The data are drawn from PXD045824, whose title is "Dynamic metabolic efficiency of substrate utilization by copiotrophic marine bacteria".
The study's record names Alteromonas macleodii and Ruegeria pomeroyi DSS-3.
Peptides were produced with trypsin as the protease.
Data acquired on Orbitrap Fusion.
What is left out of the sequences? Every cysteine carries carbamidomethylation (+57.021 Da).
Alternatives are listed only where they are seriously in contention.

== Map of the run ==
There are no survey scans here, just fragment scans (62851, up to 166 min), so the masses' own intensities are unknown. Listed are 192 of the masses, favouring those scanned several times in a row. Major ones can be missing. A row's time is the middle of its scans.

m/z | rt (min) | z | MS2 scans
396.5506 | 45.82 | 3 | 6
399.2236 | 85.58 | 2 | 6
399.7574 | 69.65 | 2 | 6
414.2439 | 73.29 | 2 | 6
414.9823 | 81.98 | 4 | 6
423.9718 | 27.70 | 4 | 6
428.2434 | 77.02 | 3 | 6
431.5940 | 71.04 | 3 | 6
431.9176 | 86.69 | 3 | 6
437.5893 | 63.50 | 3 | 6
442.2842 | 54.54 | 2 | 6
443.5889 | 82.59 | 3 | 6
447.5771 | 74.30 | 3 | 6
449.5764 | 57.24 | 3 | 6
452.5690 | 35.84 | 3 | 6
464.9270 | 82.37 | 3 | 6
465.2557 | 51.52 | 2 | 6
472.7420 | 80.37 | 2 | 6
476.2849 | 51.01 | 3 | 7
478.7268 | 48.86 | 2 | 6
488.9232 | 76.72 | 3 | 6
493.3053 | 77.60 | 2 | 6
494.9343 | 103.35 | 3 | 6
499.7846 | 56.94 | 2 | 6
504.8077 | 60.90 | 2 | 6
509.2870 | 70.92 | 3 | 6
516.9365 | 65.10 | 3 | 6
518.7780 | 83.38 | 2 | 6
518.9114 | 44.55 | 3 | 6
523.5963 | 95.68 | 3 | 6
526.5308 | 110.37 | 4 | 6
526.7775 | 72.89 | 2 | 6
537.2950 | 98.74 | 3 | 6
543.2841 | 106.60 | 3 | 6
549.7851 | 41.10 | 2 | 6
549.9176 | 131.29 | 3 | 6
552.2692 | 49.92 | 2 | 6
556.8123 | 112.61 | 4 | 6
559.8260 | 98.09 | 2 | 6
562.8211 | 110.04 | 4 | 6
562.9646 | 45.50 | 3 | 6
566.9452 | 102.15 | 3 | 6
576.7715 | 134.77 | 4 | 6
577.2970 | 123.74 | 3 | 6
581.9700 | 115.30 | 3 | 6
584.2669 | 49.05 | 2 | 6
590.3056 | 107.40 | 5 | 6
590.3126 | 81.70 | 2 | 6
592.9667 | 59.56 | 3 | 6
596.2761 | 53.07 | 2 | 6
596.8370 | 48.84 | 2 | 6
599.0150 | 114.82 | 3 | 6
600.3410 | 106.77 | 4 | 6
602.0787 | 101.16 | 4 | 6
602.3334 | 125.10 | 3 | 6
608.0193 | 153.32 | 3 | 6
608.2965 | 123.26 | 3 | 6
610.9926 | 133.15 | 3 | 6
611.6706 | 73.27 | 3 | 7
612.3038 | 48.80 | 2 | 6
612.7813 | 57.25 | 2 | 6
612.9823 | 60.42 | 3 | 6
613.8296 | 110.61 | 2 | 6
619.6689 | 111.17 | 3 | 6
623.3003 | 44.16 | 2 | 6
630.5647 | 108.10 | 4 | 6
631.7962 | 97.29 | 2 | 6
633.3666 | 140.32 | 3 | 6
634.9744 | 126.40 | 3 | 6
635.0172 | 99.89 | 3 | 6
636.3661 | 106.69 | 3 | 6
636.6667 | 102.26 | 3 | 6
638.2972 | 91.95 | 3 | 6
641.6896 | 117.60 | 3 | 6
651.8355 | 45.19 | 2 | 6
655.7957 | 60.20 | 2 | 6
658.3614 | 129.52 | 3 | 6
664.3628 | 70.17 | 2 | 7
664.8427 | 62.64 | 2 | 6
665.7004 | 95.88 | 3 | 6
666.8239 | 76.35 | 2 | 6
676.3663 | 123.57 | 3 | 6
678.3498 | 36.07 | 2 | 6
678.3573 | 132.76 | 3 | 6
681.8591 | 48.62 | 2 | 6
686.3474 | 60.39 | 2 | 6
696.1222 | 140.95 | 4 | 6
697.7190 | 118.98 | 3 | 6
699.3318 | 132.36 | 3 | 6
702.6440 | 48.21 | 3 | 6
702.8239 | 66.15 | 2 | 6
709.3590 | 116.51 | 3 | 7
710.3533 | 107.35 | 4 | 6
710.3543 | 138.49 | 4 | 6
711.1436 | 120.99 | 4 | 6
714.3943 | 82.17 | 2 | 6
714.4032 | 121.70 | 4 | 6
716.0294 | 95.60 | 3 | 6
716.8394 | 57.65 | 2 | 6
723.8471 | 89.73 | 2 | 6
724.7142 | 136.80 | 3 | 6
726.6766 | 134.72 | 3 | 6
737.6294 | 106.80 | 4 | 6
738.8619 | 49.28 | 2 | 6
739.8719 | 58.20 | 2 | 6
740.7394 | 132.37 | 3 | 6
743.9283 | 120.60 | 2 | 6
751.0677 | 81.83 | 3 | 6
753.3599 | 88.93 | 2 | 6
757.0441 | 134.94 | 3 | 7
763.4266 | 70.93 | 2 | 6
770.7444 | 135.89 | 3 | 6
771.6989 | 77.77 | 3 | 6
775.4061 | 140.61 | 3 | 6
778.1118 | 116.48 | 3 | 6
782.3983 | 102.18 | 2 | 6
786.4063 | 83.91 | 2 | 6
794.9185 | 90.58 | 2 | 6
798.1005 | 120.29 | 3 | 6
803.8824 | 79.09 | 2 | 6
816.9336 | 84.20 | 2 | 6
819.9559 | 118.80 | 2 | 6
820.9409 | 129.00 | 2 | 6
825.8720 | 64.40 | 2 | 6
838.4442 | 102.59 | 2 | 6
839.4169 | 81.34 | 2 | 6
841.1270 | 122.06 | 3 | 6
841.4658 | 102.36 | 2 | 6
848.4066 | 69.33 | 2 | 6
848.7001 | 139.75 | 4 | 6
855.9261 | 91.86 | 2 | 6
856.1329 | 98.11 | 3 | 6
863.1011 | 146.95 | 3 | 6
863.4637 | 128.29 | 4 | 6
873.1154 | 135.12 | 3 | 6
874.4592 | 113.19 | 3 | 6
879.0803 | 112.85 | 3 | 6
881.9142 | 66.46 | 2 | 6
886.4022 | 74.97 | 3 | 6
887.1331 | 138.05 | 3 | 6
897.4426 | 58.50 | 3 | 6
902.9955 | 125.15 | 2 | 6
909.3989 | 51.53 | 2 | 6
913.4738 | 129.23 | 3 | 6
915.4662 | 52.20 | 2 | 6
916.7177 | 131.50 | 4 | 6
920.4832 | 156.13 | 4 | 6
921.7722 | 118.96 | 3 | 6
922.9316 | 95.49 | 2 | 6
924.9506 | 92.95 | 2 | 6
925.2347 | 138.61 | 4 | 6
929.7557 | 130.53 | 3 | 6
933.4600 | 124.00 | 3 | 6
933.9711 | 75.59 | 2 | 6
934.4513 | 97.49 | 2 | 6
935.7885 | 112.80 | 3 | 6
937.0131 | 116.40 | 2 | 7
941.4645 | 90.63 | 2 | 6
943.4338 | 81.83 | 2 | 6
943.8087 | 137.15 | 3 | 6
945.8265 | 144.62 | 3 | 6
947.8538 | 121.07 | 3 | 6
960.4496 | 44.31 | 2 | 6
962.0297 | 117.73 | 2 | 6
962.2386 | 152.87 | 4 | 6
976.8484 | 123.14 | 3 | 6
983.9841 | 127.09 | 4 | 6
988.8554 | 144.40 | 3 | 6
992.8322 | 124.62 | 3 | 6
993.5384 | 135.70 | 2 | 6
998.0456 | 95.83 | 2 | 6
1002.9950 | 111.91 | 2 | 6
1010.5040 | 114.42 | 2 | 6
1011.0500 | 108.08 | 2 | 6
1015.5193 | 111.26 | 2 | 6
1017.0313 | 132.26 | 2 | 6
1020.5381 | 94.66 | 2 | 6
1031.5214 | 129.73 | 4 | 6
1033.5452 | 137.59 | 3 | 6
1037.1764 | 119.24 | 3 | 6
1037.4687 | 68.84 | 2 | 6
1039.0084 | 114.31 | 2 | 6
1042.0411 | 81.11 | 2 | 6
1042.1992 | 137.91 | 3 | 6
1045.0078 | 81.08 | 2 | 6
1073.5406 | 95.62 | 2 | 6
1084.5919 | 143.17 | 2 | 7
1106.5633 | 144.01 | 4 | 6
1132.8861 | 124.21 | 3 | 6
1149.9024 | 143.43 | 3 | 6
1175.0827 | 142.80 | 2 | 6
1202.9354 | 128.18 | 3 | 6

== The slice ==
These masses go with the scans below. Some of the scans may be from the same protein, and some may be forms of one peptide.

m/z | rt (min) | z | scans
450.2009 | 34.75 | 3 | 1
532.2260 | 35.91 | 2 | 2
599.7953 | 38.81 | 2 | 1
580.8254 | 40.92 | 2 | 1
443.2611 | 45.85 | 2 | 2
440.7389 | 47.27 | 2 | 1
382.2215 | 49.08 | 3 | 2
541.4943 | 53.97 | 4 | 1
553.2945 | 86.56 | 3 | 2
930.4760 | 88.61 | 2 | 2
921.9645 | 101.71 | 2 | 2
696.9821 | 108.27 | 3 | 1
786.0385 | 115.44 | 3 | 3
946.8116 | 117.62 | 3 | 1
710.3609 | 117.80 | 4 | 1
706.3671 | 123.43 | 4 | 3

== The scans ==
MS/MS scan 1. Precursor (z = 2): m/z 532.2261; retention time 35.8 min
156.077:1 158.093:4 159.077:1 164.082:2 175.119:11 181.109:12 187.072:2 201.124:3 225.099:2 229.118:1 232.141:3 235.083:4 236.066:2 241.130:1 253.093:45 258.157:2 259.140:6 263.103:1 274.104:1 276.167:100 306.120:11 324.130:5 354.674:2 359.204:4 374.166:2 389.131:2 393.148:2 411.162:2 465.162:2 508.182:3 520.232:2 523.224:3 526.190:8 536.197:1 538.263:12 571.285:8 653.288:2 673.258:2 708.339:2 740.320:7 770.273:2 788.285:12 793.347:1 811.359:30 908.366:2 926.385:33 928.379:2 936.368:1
Fragment annotation: 175.119 y1 +R, 276.167 y2 +T, 538.263 y4 +FD, 653.288 y5 +D, 740.320 y6 +S, 811.359 y7 +A, 926.385 y8 +D, 253.093 b2 +HD, 324.130 b3 +A, 411.162 b4 +S, 526.190 b5 +D, 673.258 b6 +F, 788.285 b7 +D, 158.093 y1-NH3, 258.157 y2-H2O, 259.140 y2-NH3, 374.166 y3-NH3, 793.347 y7-H2O, 908.366 y8-H2O, 235.083 b2-H2O, 306.120 b3-H2O, 393.148 b4-H2O, 508.182 b5-H2O, 770.273 b7-H2O, 225.099 a2, 523.224 precursor-H2O^2, 159.077 AS internal, 187.072 DA internal, 263.103 DF internal, 274.104 DAS internal, 389.131 DASD internal, 465.162 SDFD internal
Proposed peptides:
- HDASDFDTR [99%]
Source protein: Glutathione S-transferase family protein (SPO0953, Q5LUU9)

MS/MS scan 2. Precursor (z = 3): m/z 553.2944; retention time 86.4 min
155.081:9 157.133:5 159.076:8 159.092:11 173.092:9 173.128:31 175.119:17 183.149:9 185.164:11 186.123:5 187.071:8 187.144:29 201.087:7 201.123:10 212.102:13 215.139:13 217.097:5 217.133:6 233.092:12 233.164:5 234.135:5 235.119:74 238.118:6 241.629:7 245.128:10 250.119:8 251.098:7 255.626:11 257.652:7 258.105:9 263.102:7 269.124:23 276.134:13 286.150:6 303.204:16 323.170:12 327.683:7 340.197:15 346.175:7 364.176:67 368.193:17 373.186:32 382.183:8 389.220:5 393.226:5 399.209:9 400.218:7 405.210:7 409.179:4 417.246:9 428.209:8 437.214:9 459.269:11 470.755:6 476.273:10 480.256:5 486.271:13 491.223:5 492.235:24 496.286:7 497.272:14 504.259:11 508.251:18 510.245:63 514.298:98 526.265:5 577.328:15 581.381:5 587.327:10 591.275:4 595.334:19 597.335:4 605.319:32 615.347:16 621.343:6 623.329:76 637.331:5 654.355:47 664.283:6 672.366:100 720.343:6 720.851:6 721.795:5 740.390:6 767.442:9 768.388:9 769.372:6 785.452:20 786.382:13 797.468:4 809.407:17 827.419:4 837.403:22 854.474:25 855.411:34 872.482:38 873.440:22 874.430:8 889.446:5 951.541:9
Fragment annotation: 303.204 y3 +GVK, 417.246 y4 +N, 514.298 y5 +P, 257.652 y5^2, 615.347 y6 +T, 672.366 y7 +G, 785.452 y8 +L, 393.226 y8^2, 872.482 y9 +S, 235.119 b2 +HP, 382.183 b3 +F, 510.245 b4 +Q, 255.626 b4^2, 623.329 b5 +L, 786.382 b6 +Y, 437.214 b7^2 +S, 400.218 y4-NH3, 497.272 y5-NH3, 597.335 y6-H2O, 654.355 y7-H2O, 327.683 y7-H2O^2, 767.442 y8-H2O, 854.474 y9-H2O, 364.176 b3-H2O, 492.235 b4-H2O, 605.319 b5-H2O, 768.388 b6-H2O, 769.372 b6-NH3, 855.411 b7-H2O, 428.209 b7-H2O^2, 595.334 a5, 159.076 GT internal, 173.128 SL-CO internal, 201.123 SL internal, 212.102 PN internal, 217.133 PF-CO internal, 245.128 PF internal, 269.124 PNG internal, 276.134 FQ internal, 368.193 PNGV internal, 373.186 PFQ internal, 389.220 FQL internal, 405.210 QLY internal, 486.271 PFQL internal
Proposed peptides:
- HPFQLYSLGTPNGVK [99%]
Source protein: Glutathione S-transferase family protein (SPO0953, Q5LUU9)

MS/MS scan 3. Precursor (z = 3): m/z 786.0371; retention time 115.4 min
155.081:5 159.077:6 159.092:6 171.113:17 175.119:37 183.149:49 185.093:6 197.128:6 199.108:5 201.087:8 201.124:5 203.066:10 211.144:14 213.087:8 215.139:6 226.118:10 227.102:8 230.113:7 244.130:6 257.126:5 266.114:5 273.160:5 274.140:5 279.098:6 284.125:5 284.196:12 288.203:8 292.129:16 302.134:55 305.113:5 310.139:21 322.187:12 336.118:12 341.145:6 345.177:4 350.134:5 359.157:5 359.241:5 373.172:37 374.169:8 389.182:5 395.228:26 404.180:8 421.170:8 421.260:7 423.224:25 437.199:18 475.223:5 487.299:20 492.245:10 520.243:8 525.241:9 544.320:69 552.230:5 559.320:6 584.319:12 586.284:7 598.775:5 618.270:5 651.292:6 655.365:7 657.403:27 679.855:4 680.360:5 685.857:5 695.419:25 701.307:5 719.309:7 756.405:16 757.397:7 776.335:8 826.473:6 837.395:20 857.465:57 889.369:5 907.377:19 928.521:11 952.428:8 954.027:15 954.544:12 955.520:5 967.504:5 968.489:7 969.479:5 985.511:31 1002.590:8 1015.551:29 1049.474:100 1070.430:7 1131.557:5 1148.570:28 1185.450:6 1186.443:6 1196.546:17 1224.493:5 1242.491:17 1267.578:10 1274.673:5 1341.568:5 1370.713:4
Fragment annotation: 175.119 y1 +R, 288.203 y2 +I, 359.241 y3 +A, 487.299 y5 +GA, 544.320 y6 +G, 657.403 y7 +L, 928.521 y10 +AAE, 1015.551 y11 +S, 199.108 b2 +TP, 719.309 b7, 776.335 b8 +G, 907.377 b9 +M, 1070.430 b10 +Y, 1242.491 b12 +DG, 1341.568 b13 +V, 701.307 b7-H2O, 889.369 b9-H2O, 1224.493 b12-H2O, 171.113 a2, 226.118 GVS-H2O internal, 230.113 SAA internal, 244.130 GVS internal, 257.126 GGAA internal, 336.118 YDG internal, 359.157 DGVS internal, 618.270 PMGGFQ internal
Proposed peptides:
- TPMGGFQGMYDGVSAAELGGAAIR [99%]
Source protein: Acetyl-CoA C-acetyltransferase (SPO3408, Q5LN04)
Another precursor seems to contribute: SDVAFPDSVVDMMR, 2+, precursor 784.86. Ions: 203.066 b2, 302.134 b3, 373.172 b4, 437.199 y3, 520.243 b5, 552.230 y4, 651.292 y5, 837.395 y7, 1049.474 y9, 1196.546 y10, 1267.578 y11

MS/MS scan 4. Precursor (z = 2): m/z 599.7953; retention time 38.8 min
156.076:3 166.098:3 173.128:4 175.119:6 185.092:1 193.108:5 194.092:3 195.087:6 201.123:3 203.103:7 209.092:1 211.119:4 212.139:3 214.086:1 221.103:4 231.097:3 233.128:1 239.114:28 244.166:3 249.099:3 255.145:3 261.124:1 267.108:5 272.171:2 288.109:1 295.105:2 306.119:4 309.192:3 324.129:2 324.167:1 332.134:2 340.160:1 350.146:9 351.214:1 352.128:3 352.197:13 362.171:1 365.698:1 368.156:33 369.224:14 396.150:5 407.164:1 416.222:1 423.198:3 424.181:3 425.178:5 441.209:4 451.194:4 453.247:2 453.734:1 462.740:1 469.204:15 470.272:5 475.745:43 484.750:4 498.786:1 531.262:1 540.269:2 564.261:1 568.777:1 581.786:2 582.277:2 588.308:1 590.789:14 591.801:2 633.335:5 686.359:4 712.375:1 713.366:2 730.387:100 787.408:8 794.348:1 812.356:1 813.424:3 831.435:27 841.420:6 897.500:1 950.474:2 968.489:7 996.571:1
Fragment annotation: 175.119 y1 +R, 272.171 y2 +P, 369.224 y3 +P, 470.272 y4 +T, 633.335 y5 +Y, 730.387 y6 +P, 365.698 y6^2, 831.435 y7 +T, 416.222 y7^2, 968.489 y8 +H, 484.750 y8^2, 231.097 b2 +TE, 368.156 b3 +H, 469.204 b4 +T, 255.145 y2-NH3, 351.214 y3-H2O, 352.197 y3-NH3, 453.247 y4-NH3, 712.375 y6-H2O, 713.366 y6-NH3, 813.424 y7-H2O, 950.474 y8-H2O, 475.745 y8-H2O^2, 540.269 y9-H2O^2, 350.146 b3-H2O, 451.194 b4-H2O, 812.356 b7-H2O, 203.103 a2, 340.160 a3, 441.209 a4, 590.789 precursor-H2O^2, 211.119 HT-CO internal, 221.103 HT-H2O internal, 233.128 PY-CO internal, 239.114 HT internal, 249.099 EH-H2O internal, 261.124 PY internal, 267.108 EH internal, 362.171 TPY internal
Proposed peptides:
- TEHTPYTPPR [99%]
Source protein: Glutathione S-transferase family protein (SPO0953, Q5LUU9)

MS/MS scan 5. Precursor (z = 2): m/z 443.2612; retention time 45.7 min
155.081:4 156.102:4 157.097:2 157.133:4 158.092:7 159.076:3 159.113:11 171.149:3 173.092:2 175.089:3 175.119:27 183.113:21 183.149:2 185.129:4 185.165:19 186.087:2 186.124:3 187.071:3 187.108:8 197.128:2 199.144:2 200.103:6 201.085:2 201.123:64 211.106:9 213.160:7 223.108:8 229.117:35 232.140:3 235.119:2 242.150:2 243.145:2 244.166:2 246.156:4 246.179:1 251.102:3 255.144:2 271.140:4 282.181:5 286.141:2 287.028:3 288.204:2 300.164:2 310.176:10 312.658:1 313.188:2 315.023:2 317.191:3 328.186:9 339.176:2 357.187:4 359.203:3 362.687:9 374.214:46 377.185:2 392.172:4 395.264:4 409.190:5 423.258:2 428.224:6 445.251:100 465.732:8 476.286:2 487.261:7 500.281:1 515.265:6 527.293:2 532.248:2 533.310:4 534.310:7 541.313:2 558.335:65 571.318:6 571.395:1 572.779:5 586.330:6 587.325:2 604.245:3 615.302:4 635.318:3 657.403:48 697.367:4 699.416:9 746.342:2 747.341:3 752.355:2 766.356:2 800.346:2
Fragment annotation: 175.119 y1 +R, 246.156 y2 +A, 317.191 y3 +A, 374.214 y4 +G, 445.251 y5 +A, 558.335 y6 +I, 657.403 y7 +V, 229.117 b2 +EV, 328.186 b3 +V, 158.092 y1-NH3, 300.164 y3-NH3, 357.187 y4-NH3, 428.224 y5-NH3, 541.313 y6-NH3, 211.106 b2-H2O, 310.176 b3-H2O, 423.258 b4-H2O, 201.123 a2, 157.133 IA-CO internal, 171.149 VV-CO internal, 185.129 IA internal, 185.165 VI-CO internal, 199.144 VV internal, 200.103 AGA internal, 213.160 VI internal, 242.150 IAG internal, 271.140 AGAA internal, 313.188 IAGA internal
Proposed peptides:
- EVVIAGAAR [99%]
Source protein: Acetyl-CoA C-acetyltransferase (SPO3408, Q5LN04)

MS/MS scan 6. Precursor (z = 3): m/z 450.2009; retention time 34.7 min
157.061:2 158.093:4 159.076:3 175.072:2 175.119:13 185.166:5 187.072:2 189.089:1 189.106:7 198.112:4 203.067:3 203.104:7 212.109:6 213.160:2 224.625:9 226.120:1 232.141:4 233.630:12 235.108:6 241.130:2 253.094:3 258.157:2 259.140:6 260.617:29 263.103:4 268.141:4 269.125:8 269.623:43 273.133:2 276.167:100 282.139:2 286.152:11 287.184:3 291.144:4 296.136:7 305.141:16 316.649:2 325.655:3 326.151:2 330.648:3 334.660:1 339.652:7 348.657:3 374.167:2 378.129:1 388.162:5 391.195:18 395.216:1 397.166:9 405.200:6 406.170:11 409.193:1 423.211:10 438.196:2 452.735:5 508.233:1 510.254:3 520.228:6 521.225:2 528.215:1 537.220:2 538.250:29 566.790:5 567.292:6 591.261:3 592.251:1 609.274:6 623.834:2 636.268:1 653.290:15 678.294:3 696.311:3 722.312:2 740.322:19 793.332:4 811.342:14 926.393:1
Against scan 1, the neutral mass is about 285.14 Da heavier. Recurring here: scan 1's y1, y2, y5, y6 and y8. Moved by the same mass: scan 1's b3 to 609.274 (b5 here), b4 to 696.311 (b6 here), b5 to 811.342 (b7 here).
Fragment annotation: 175.119 y1 +R, 276.167 y2 +T, 391.195 y3 +D, 653.290 y5 +DF, 740.322 y6 +S, 926.393 y8 +DA, 286.152 b2 +ER, 423.211 b3 +H, 212.109 b3^2, 269.623 b4^2 +D, 609.274 b5 +A, 305.141 b5^2, 696.311 b6 +S, 348.657 b6^2, 811.342 b7 +D, 406.170 b7^2, 537.220 b9^2 +FD, 158.093 y1-NH3, 259.140 y2-NH3, 374.167 y3-NH3, 636.268 y5-NH3, 722.312 y6-H2O, 268.141 b2-H2O, 269.125 b2-NH3, 405.200 b3-H2O, 203.104 b3-H2O^2, 520.228 b4-H2O, 260.617 b4-H2O^2, 591.261 b5-H2O, 592.251 b5-NH3, 296.136 b5-H2O^2, 678.294 b6-H2O, 339.652 b6-H2O^2, 793.332 b7-H2O, 397.166 b7-H2O^2, 528.215 b9-H2O^2, 258.157 a2, 395.216 a3, 159.076 AS internal, 175.072 SD-CO internal, 187.072 DA internal, 203.067 SD internal, 235.108 DF-CO internal, 253.094 HD internal, 263.103 DF internal, 378.129 DFD internal, 409.193 RHD internal
Proposed peptides:
- ERHDASDFDTR [99%]
Source protein: Glutathione S-transferase family protein (SPO0953, Q5LUU9)

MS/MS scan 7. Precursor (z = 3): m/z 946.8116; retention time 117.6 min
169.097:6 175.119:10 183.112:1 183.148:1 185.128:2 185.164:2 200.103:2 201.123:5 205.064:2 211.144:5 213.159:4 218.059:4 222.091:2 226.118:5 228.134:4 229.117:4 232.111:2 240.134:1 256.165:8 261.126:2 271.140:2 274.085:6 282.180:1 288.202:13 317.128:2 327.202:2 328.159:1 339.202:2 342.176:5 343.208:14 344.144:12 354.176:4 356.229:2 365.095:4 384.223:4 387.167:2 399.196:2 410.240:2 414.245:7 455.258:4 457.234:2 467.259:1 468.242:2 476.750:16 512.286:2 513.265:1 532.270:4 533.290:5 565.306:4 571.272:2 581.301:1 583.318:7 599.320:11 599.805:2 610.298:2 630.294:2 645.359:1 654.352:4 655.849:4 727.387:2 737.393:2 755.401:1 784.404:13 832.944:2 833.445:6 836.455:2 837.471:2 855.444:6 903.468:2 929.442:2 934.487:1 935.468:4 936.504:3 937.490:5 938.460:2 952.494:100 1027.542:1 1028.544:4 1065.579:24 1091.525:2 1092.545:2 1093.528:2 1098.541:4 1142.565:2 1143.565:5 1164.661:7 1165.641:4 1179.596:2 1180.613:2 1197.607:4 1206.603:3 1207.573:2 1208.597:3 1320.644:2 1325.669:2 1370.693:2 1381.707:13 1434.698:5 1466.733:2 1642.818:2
Fragment annotation: 175.119 y1 +R, 343.208 y3 +PA, 414.245 y4 +A, 599.320 y6 +GQ, 727.387 y7 +Q, 784.404 y8 +G, 855.444 y9 +A, 952.494 y10 +P, 476.750 y10^2, 1065.579 y11 +L, 533.290 y11^2, 1381.707 y14 +GCV, 935.468 y18^2, 256.165 b3 +AAL, 327.202 b4 +A, 384.223 b5 +G, 455.258 b6 +A, 512.286 b7 +G, 583.318 b8 +A, 654.352 b9 +A, 755.401 b10 +T, 1098.541 b13 +VDE, 1197.607 b14 +V, 468.242 y10-NH3^2, 903.468 y18-CH4SO^2, 565.306 b8-H2O, 737.393 b10-H2O, 836.455 b11-H2O, 1179.596 b14-H2O, 356.229 a5, 169.097 PA internal, 183.112 TV-H2O internal, 183.148 LP-CO internal, 185.128 AL internal, 185.164 VL-CO internal, 200.103 QA internal, 201.123 TV internal, 205.064 M(ox)G internal, 211.144 LP internal, 213.159 VL internal, 218.059 GC internal, 226.118 PAG internal, 229.117 EV internal, 240.134 APA internal, 261.126 LM(ox) internal, 271.140 AGAA internal, 282.180 LPA internal, 317.128 GCV internal, 339.202 LPAG internal, 344.144 VDE internal, 354.176 PAGQ internal, 365.095 M(ox)GC internal
Proposed peptides:
- AALAGAGAATVDEVLM(ox)GCVLPAGQGQAPAR [99%]
Source protein: Acetyl-CoA C-acetyltransferase (SPO3408, Q5LN04)

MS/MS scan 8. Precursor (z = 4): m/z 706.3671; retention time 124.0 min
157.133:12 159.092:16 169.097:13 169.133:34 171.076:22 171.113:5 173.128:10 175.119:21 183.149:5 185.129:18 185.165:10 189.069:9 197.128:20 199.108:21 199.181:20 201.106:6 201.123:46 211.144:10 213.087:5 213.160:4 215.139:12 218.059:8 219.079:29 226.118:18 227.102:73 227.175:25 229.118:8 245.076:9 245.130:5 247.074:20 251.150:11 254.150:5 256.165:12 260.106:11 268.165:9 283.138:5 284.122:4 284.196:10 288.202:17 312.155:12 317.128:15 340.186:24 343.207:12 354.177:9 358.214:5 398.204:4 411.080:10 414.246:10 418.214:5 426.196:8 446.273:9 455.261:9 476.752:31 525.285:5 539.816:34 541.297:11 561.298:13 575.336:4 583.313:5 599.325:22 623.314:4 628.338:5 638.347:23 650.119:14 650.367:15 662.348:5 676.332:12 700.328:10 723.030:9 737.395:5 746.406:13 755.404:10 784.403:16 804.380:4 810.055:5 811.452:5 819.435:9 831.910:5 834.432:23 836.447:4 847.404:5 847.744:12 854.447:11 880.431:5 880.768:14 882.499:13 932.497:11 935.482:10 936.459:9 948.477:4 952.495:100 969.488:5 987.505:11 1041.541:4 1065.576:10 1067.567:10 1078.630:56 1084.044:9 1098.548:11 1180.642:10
Compared with scan 7, this peptide measures about 15.97 Da lighter. Recurring here: that scan's y1, y3, y4, y6, y8, y10, y10^2 and y11.
Fragment annotation: 175.119 y1 +R, 343.207 y3 +PA, 414.246 y4 +A, 599.325 y6 +GQ, 784.403 y8 +GQ, 952.495 y10 +PA, 476.752 y10^2, 1065.576 y11 +L, 256.165 b3 +AAL, 455.261 b6 +AGA, 583.313 b8 +GA, 755.404 b10 +AT, 969.488 b12 +VD, 1098.548 b13 +E, 525.285 y5-NH3, 935.482 y10-NH3, 854.447 y17-NH3^2, 737.395 b10-H2O, 226.118 PAG internal, 317.128 GCV internal, 354.177 PAGQ internal
Proposed peptides:
- AALAGAGAATVDEVLMGCVLPAGQGQAPAR [90%]
Source protein: Acetyl-CoA C-acetyltransferase (SPO3408, Q5LN04)

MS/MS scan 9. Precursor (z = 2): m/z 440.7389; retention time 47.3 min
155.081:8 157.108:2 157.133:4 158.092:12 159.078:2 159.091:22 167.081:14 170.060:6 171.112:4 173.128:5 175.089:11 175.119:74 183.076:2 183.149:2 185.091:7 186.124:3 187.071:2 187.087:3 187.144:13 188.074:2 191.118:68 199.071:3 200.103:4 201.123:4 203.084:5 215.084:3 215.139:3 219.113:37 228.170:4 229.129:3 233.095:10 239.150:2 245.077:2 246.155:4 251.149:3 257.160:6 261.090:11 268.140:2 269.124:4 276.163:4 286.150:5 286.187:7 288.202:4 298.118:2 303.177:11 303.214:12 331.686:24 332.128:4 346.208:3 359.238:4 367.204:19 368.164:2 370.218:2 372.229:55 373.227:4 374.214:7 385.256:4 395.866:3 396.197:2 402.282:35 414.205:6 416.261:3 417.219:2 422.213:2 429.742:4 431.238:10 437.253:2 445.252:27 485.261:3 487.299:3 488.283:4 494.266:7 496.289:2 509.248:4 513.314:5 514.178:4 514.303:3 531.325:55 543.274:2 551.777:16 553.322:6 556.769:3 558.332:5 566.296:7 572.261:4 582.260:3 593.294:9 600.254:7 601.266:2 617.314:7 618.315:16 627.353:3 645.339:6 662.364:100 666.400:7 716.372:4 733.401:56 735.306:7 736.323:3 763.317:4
Fragment annotation: 175.119 y1 +R, 303.214 y2 +K, 402.282 y3 +V, 531.325 y4 +E, 662.364 y5 +M, 331.686 y5^2, 733.401 y6 +A, 367.204 y6^2, 219.113 b2 +FA, 157.108 y1-H2O, 158.092 y1-NH3, 286.187 y2-NH3, 385.256 y3-NH3, 513.314 y4-H2O, 514.303 y4-NH3, 257.160 y4-H2O^2, 645.339 y5-NH3, 716.372 y6-NH3, 191.118 a2, 175.089 AM-CO internal, 203.084 AM internal, 228.170 VK internal, 233.095 ME-CO internal, 261.090 ME internal, 332.128 AME internal
Proposed peptides:
- FAMEVKR [99%]
Source protein: Glutathione S-transferase family protein (SPO0953, Q5LUU9)
Another precursor seems to contribute: ERPGCYIAQAR, 3+, precursor 440.89. Ions: 246.155 y2, 286.150 b2, 374.214 y3, 445.252 y4, 558.332 y5, 600.254 b5, 763.317 b6

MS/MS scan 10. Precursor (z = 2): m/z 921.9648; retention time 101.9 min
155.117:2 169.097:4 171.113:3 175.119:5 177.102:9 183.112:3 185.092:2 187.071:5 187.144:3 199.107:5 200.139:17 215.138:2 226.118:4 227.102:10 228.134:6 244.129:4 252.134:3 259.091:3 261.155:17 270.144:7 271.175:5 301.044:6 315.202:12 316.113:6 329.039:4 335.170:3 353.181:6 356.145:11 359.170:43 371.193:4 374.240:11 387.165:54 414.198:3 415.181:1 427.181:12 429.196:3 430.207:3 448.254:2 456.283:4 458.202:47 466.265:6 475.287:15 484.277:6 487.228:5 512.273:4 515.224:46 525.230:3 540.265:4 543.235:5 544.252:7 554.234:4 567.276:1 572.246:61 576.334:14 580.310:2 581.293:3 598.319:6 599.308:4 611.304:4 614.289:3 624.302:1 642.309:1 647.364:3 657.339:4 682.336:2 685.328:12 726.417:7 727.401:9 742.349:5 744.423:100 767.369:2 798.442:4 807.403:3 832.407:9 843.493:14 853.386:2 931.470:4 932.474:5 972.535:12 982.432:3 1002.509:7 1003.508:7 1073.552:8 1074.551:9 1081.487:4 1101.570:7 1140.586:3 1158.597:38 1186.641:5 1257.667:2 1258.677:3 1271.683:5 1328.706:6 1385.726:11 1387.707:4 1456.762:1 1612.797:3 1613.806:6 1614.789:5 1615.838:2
Fragment annotation: 261.155 y2 +NK, 374.240 y3 +L, 475.287 y4 +T, 576.334 y5 +T, 744.423 y7 +PA, 843.493 y8 +V, 972.535 y9 +E, 1101.570 y10 +E, 1158.597 y11 +G, 1271.683 y12 +L, 1328.706 y13 +G, 1385.726 y14 +G, 1456.762 y15 +A, 387.165 b4, 458.202 b5 +A, 515.224 b6 +G, 572.246 b7 +G, 685.328 b8 +L, 742.349 b9 +G, 244.129 y2-NH3, 726.417 y7-H2O, 727.401 y7-NH3, 1140.586 y11-H2O, 554.234 b7-H2O, 853.386 b10-H2O, 982.432 b11-H2O, 1081.487 b12-H2O, 359.170 a4, 430.207 a5, 487.228 a6, 544.252 a7, 657.339 a8, 169.097 PA internal, 171.113 GL internal, 187.071 GE internal, 187.144 TL-CO internal, 215.138 TL internal, 252.134 PAT-H2O internal, 259.091 EE internal, 270.144 PAT internal, 316.113 GEE internal, 371.193 PATT internal, 415.181 GEEV internal, 429.196 LGEE internal, 484.277 PATTL internal, 598.319 PATTLN internal
Proposed peptides:
- (pyro)-QAGFAGGLGEEVPATTLNK [99%]
Source protein: Acetyl-CoA C-acetyltransferase (SPO3408, Q5LN04)
Another precursor seems to contribute: NIPEEALAAVGETTEPAK, 2+, precursor 920.47. Ions: 228.134 b2, 315.202 y3, 832.407 y8, 931.470 y9, 1002.509 y10, 1073.552 y11, 1257.667 y13, 1612.797 y16

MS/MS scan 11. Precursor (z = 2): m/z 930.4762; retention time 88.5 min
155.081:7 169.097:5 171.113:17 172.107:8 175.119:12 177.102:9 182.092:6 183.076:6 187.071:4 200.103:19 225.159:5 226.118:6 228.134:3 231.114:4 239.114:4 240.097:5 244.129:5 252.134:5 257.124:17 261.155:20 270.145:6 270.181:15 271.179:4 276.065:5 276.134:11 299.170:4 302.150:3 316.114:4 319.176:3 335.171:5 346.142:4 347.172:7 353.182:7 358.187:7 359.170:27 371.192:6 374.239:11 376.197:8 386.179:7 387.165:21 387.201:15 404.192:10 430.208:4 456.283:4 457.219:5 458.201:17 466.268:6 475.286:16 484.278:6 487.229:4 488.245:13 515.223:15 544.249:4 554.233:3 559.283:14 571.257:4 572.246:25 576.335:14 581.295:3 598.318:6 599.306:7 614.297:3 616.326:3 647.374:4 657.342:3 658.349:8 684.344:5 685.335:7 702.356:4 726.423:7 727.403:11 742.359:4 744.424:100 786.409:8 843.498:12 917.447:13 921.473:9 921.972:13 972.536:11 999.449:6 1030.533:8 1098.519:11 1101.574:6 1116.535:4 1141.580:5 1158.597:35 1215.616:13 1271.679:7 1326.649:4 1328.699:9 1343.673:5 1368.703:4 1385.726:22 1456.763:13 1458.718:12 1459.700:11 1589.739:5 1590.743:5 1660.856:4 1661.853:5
Relative to scan 10, the neutral mass is about 17.02 Da heavier. Recurring here: scan 10's y8, y9, y10, y11, y12, y13, y14 and y15. Shifted by that mass: that scan's b4 to 404.192, b8 to 702.356.
Fragment annotation: 261.155 y2 +NK, 374.239 y3 +L, 475.286 y4 +T, 576.335 y5 +T, 647.374 y6 +A, 744.424 y7 +P, 843.498 y8 +V, 972.536 y9 +E, 1101.574 y10 +E, 1158.597 y11 +G, 1271.679 y12 +L, 1328.699 y13 +G, 1385.726 y14 +G, 1456.763 y15 +A, 1660.856 y17 +GF, 200.103 b2 +QA, 257.124 b3 +G, 404.192 b4 +F, 702.356 b8, 1116.535 b12, 244.129 y2-NH3, 727.403 y7-NH3, 1141.580 y11-NH3, 1368.703 y14-NH3, 182.092 b2-H2O, 183.076 b2-NH3, 239.114 b3-H2O, 240.097 b3-NH3, 386.179 b4-H2O, 387.165 b4-NH3, 457.219 b5-H2O, 458.201 b5-NH3, 515.223 b6-NH3, 571.257 b7-H2O, 572.246 b7-NH3, 684.344 b8-H2O, 685.335 b8-NH3, 999.449 b11-H2O, 1098.519 b12-H2O, 172.107 a2, 376.197 a4, 921.473 precursor-H2O^2, 921.972 precursor-NH3^2, 169.097 PA internal, 171.113 GL internal, 187.071 GE internal, 228.134 LN internal, 252.134 PAT-H2O internal, 270.145 PAT internal, 276.134 AGF internal, 299.170 AGGL internal, 316.114 GEE internal, 347.172 AGFA internal, 371.192 PATT internal, 484.278 PATTL internal, 598.318 PATTLN internal, 1661.853 y17 M+1
Proposed peptides:
- QAGFAGGLGEEVPATTLNK [99%]
Source protein: Acetyl-CoA C-acetyltransferase (SPO3408, Q5LN04)

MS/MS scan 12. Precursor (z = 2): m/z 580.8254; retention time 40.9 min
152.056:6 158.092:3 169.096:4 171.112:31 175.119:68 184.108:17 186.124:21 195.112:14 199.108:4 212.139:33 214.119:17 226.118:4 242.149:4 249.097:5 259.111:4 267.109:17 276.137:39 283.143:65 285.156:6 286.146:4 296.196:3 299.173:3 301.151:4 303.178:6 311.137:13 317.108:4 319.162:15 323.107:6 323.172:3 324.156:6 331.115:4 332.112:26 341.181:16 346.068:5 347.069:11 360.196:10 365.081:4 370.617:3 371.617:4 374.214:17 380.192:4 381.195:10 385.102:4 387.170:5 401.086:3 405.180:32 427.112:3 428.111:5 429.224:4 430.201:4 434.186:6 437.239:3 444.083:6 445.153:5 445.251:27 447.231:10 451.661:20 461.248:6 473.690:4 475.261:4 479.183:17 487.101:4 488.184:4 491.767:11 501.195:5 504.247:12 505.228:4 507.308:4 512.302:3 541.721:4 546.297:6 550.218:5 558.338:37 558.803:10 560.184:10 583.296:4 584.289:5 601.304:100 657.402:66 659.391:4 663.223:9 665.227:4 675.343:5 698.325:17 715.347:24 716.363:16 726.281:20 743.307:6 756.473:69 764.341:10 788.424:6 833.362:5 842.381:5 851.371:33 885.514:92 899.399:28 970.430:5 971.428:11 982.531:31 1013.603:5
Compared with scan 5, this peptide measures about 275.13 Da heavier. The peaks in common include scan 5's y1, y4, y5, y6 and y7. Shifted by that mass: that scan's b2 to 504.247 (b4 here).
Fragment annotation: 175.119 y1 +R, 374.214 y4 +GAA, 445.251 y5 +A, 558.338 y6 +I, 657.402 y7 +V, 756.473 y8 +V, 885.514 y9 +E, 1013.603 y10 +K, 507.308 y10^2, 276.137 b2 +M(ox)K, 405.180 b3 +E, 504.247 b4 +V, 158.092 y1-NH3, 212.139 b2-CH4SO, 259.111 b2-NH3, 341.181 b3-CH4SO, 387.170 b3-H2O, 242.149 IAG internal
Proposed peptides:
- M(ox)KEVVIAGAAR [99%]
Source protein: Acetyl-CoA C-acetyltransferase (SPO3408, Q5LN04)

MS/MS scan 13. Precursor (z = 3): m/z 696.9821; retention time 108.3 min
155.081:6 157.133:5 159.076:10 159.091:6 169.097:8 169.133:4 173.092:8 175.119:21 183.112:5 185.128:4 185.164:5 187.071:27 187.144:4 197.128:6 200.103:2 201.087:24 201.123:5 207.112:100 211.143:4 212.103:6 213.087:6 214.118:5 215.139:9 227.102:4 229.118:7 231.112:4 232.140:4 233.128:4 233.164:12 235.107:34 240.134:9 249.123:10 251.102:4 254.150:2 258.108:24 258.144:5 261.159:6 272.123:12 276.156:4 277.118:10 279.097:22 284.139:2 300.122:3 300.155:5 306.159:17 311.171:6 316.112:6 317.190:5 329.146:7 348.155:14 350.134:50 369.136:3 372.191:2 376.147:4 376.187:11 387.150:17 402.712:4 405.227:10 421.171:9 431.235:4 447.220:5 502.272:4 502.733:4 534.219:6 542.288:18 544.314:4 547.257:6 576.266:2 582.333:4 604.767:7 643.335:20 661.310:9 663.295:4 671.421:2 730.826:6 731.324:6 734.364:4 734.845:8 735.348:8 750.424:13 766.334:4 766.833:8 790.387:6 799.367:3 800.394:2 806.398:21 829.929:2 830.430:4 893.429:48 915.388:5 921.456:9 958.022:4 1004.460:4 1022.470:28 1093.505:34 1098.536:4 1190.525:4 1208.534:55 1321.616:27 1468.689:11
Fragment annotation: 175.119 y1 +R, 306.159 y2 +M, 405.227 y3 +V, 542.288 y4 +H, 643.335 y5 +T, 806.398 y6 +Y, 893.429 y7 +S, 447.220 y7^2, 1022.470 y8 +E, 1093.505 y9 +A, 547.257 y9^2, 1208.534 y10 +D, 604.767 y10^2, 1321.616 y11 +L, 661.310 y11^2, 1468.689 y12 +F, 734.845 y12^2, 799.367 y13^2 +E, 235.107 b2 +AY, 350.134 b3 +D, 421.171 b4 +A, 1004.460 y8-H2O, 502.733 y8-H2O^2, 1190.525 y10-H2O, 207.112 a2, 159.076 DA-CO internal, 173.092 AE-CO internal, 187.071 DA internal, 201.087 AE internal, 201.123 LD-CO internal, 229.118 LD internal, 233.164 FL-CO internal, 249.123 EF-CO internal, 251.102 SY internal, 258.108 DAA internal, 261.159 FL internal, 272.123 AAE internal, 277.118 EF internal, 279.097 YD internal, 300.155 LDA internal, 316.112 DAE internal, 348.155 AEF internal, 376.187 FLD internal, 387.150 DAAE internal, 735.348 y12^2 M+1
Proposed peptides:
- AYDAAEFLDAESYTHVMR [99%]
Source protein: Glutathione S-transferase family protein (SPO0953, Q5LUU9)

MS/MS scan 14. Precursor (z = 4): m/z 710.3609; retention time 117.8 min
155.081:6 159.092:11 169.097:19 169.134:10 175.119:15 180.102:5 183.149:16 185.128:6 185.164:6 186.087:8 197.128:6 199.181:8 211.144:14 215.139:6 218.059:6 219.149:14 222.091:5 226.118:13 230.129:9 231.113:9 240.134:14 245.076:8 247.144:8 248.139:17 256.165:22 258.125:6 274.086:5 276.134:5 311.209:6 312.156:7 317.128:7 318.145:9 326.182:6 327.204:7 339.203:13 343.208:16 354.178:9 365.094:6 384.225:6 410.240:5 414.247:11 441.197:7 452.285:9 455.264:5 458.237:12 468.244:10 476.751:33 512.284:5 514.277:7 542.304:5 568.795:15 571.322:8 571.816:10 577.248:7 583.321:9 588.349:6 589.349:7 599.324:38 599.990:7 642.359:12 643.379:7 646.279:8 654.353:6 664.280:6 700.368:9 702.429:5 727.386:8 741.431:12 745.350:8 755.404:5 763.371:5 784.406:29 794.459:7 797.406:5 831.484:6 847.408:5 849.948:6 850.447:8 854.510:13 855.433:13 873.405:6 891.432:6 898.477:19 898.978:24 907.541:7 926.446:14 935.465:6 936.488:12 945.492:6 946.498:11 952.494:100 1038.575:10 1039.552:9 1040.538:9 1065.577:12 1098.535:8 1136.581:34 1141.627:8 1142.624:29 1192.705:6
The same neutral mass as scan 7, in a different charge state and at about the same time. The peaks in common include that scan's y6, y7, y8, y9, y10, y10^2, y11 and y18^2.
Fragment annotation: 175.119 y1 +R, 343.208 y3 +PA, 414.247 y4 +A, 542.304 y5 +Q, 599.324 y6 +G, 727.386 y7 +Q, 784.406 y8 +G, 855.433 y9 +A, 952.494 y10 +P, 476.751 y10^2, 1065.577 y11 +L, 935.465 y18^2, 256.165 b3 +AAL, 327.204 b4 +A, 384.225 b5 +G, 455.264 b6 +A, 512.284 b7 +G, 583.321 b8 +A, 654.353 b9 +A, 755.404 b10 +T, 1098.535 b13 +VDE, 326.182 y3-NH3, 468.244 y10-NH3^2, 926.446 y18-H2O^2, 186.087 GAG internal, 226.118 PAG internal, 240.134 APA internal, 317.128 GCV internal, 318.145 LM(ox)G internal, 339.203 LPAG internal, 354.178 PAGQ internal, 365.094 M(ox)GC internal
Proposed peptides:
- AALAGAGAATVDEVLM(ox)GCVLPAGQGQAPAR [99%]
Source protein: Acetyl-CoA C-acetyltransferase (SPO3408, Q5LN04)
Another precursor seems to contribute: LLPAAVLVALPEGR, 2+, precursor 709.94. Ions: 458.237 y4, 571.322 y5, 642.359 y6, 854.510 y8, 1192.705 y12

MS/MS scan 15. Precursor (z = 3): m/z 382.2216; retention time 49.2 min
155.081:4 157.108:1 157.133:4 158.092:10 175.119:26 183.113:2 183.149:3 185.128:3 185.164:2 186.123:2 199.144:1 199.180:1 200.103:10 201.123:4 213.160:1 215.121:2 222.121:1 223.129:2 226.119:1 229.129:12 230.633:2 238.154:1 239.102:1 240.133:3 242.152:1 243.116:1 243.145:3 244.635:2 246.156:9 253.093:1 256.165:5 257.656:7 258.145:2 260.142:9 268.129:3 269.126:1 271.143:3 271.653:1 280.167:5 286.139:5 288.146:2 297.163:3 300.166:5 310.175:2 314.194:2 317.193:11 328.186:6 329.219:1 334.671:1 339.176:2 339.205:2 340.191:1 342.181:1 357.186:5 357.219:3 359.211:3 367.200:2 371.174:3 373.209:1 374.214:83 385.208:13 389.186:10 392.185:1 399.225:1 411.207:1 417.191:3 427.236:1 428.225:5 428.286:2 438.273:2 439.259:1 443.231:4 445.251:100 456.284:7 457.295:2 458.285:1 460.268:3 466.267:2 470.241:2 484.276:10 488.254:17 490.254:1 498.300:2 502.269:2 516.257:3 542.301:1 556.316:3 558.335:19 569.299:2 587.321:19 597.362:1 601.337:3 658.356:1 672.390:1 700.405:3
Against scan 12, this peptide measures about 15.99 Da lighter. The peaks in common include scan 12's y1, y4, y5 and y6. Shifted by that mass: scan 12's b2 to 260.142, b3 to 389.186, b4 to 488.254.
Fragment annotation: 175.119 y1 +R, 246.156 y2 +A, 317.193 y3 +A, 374.214 y4 +G, 445.251 y5 +A, 223.129 y5^2, 558.335 y6 +I, 260.142 b2 +MK, 389.186 b3 +E, 488.254 b4 +V, 587.321 b5 +V, 700.405 b6 +I, 157.108 y1-H2O, 158.092 y1-NH3, 229.129 y2-NH3, 300.166 y3-NH3, 357.186 y4-NH3, 428.225 y5-NH3, 498.300 y10-H2O^2, 243.116 b2-NH3, 371.174 b3-H2O, 470.241 b4-H2O, 157.133 IA-CO internal, 185.128 IA internal, 185.164 VI-CO internal, 199.144 VV internal, 200.103 AGA internal, 213.160 VI internal, 240.133 KE-H2O internal, 242.152 IAG internal, 258.145 KE internal, 310.175 EVV-H2O internal, 328.186 EVV internal, 456.284 KEVV internal
Proposed peptides:
- MKEVVIAGAAR [99%]
Source protein: Acetyl-CoA C-acetyltransferase (SPO3408, Q5LN04)

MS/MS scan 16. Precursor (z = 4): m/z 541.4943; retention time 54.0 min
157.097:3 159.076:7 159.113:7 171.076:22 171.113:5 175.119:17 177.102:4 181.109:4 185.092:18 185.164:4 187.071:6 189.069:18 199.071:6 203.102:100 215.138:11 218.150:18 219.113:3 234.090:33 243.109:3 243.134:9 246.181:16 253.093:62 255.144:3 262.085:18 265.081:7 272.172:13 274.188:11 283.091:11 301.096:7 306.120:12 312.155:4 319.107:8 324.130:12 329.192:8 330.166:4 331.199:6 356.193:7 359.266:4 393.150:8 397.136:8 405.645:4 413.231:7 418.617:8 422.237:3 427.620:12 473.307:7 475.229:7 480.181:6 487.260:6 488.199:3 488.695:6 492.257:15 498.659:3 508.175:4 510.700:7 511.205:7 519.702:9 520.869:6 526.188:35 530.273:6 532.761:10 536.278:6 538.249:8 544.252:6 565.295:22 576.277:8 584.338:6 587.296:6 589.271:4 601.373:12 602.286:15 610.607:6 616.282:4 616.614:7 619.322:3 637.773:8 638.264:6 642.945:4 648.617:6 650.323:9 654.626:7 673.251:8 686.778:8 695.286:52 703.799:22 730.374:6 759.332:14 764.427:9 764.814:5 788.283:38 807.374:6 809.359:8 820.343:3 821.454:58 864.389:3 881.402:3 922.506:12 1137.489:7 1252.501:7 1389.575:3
Against scan 1, this peptide measures about 1099.51 Da heavier. Shared peaks include that scan's b2, b3, b5, b6 and b7.
Fragment annotation: 203.102 y2 +PS, 253.093 b2 +HD, 324.130 b3 +A, 526.188 b5 +SD, 673.251 b6 +F, 788.283 b7 +D, 637.773 b11^2, 1389.575 b12 +D, 695.286 b12^2, 759.332 b13^2 +K, 544.252 b14^3 +L, 616.282 b16^3 +ES, 185.092 y2-H2O, 306.120 b3-H2O, 393.150 b4-H2O, 508.175 b5-H2O, 686.778 b12-NH3^2, 312.155 LES-H2O internal, 330.166 LES internal, 487.260 TRTQ internal, 616.614 b16^3 M+1
Proposed peptides:
- HDASDFDTRTQDKLESNPS [99%]
Source protein: Glutathione S-transferase family protein (SPO0953, Q5LUU9)
Another precursor seems to contribute: CTGYQNIVK, 2+, precursor 541.77. Ions: 246.181 y2, 262.085 b2, 319.107 b3, 359.266 y3, 473.307 y4, 764.427 y6, 821.454 y7

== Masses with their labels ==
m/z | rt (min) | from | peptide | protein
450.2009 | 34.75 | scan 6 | ERHDASDFDTR | Glutathione S-transferase family protein (Q5LUU9)
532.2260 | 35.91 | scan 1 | HDASDFDTR | Glutathione S-transferase family protein (Q5LUU9)
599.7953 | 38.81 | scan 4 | TEHTPYTPPR | Glutathione S-transferase family protein (Q5LUU9)
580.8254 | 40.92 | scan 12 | M(ox)KEVVIAGAAR | Acetyl-CoA C-acetyltransferase (Q5LN04)
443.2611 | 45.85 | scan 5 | EVVIAGAAR | Acetyl-CoA C-acetyltransferase (Q5LN04)
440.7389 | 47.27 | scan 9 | FAMEVKR | Glutathione S-transferase family protein (Q5LUU9)
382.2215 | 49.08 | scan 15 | MKEVVIAGAAR | Acetyl-CoA C-acetyltransferase (Q5LN04)
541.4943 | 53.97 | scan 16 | HDASDFDTRTQDKLESNPS | Glutathione S-transferase family protein (Q5LUU9)
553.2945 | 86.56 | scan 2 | HPFQLYSLGTPNGVK | Glutathione S-transferase family protein (Q5LUU9)
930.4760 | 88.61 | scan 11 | QAGFAGGLGEEVPATTLNK | Acetyl-CoA C-acetyltransferase (Q5LN04)
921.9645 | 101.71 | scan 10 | (pyro)-QAGFAGGLGEEVPATTLNK | Acetyl-CoA C-acetyltransferase (Q5LN04)
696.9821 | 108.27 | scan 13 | AYDAAEFLDAESYTHVMR | Glutathione S-transferase family protein (Q5LUU9)
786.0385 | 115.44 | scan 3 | TPMGGFQGMYDGVSAAELGGAAIR | Acetyl-CoA C-acetyltransferase (Q5LN04)
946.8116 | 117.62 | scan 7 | AALAGAGAATVDEVLM(ox)GCVLPAGQGQAPAR | Acetyl-CoA C-acetyltransferase (Q5LN04)
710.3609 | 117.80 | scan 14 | AALAGAGAATVDEVLM(ox)GCVLPAGQGQAPAR | Acetyl-CoA C-acetyltransferase (Q5LN04)
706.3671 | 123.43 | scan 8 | AALAGAGAATVDEVLMGCVLPAGQGQAPAR | Acetyl-CoA C-acetyltransferase (Q5LN04)

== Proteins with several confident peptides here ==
- Scans 1, 2, 4, 6, 9, 13 and 16: 7 peptides of Glutathione S-transferase family protein (SPO0953, Q5LUU9). These scans cover residues 2-11, 44-58, 180-186, 225-242 and 272-292 of its 292 residues.
- Scans 3, 5, 7, 8, 10, 11, 12, 14 and 15: 5 peptides of Acetyl-CoA C-acetyltransferase (SPO3408, Q5LN04). These scans cover residues 1-84 of its 390 residues.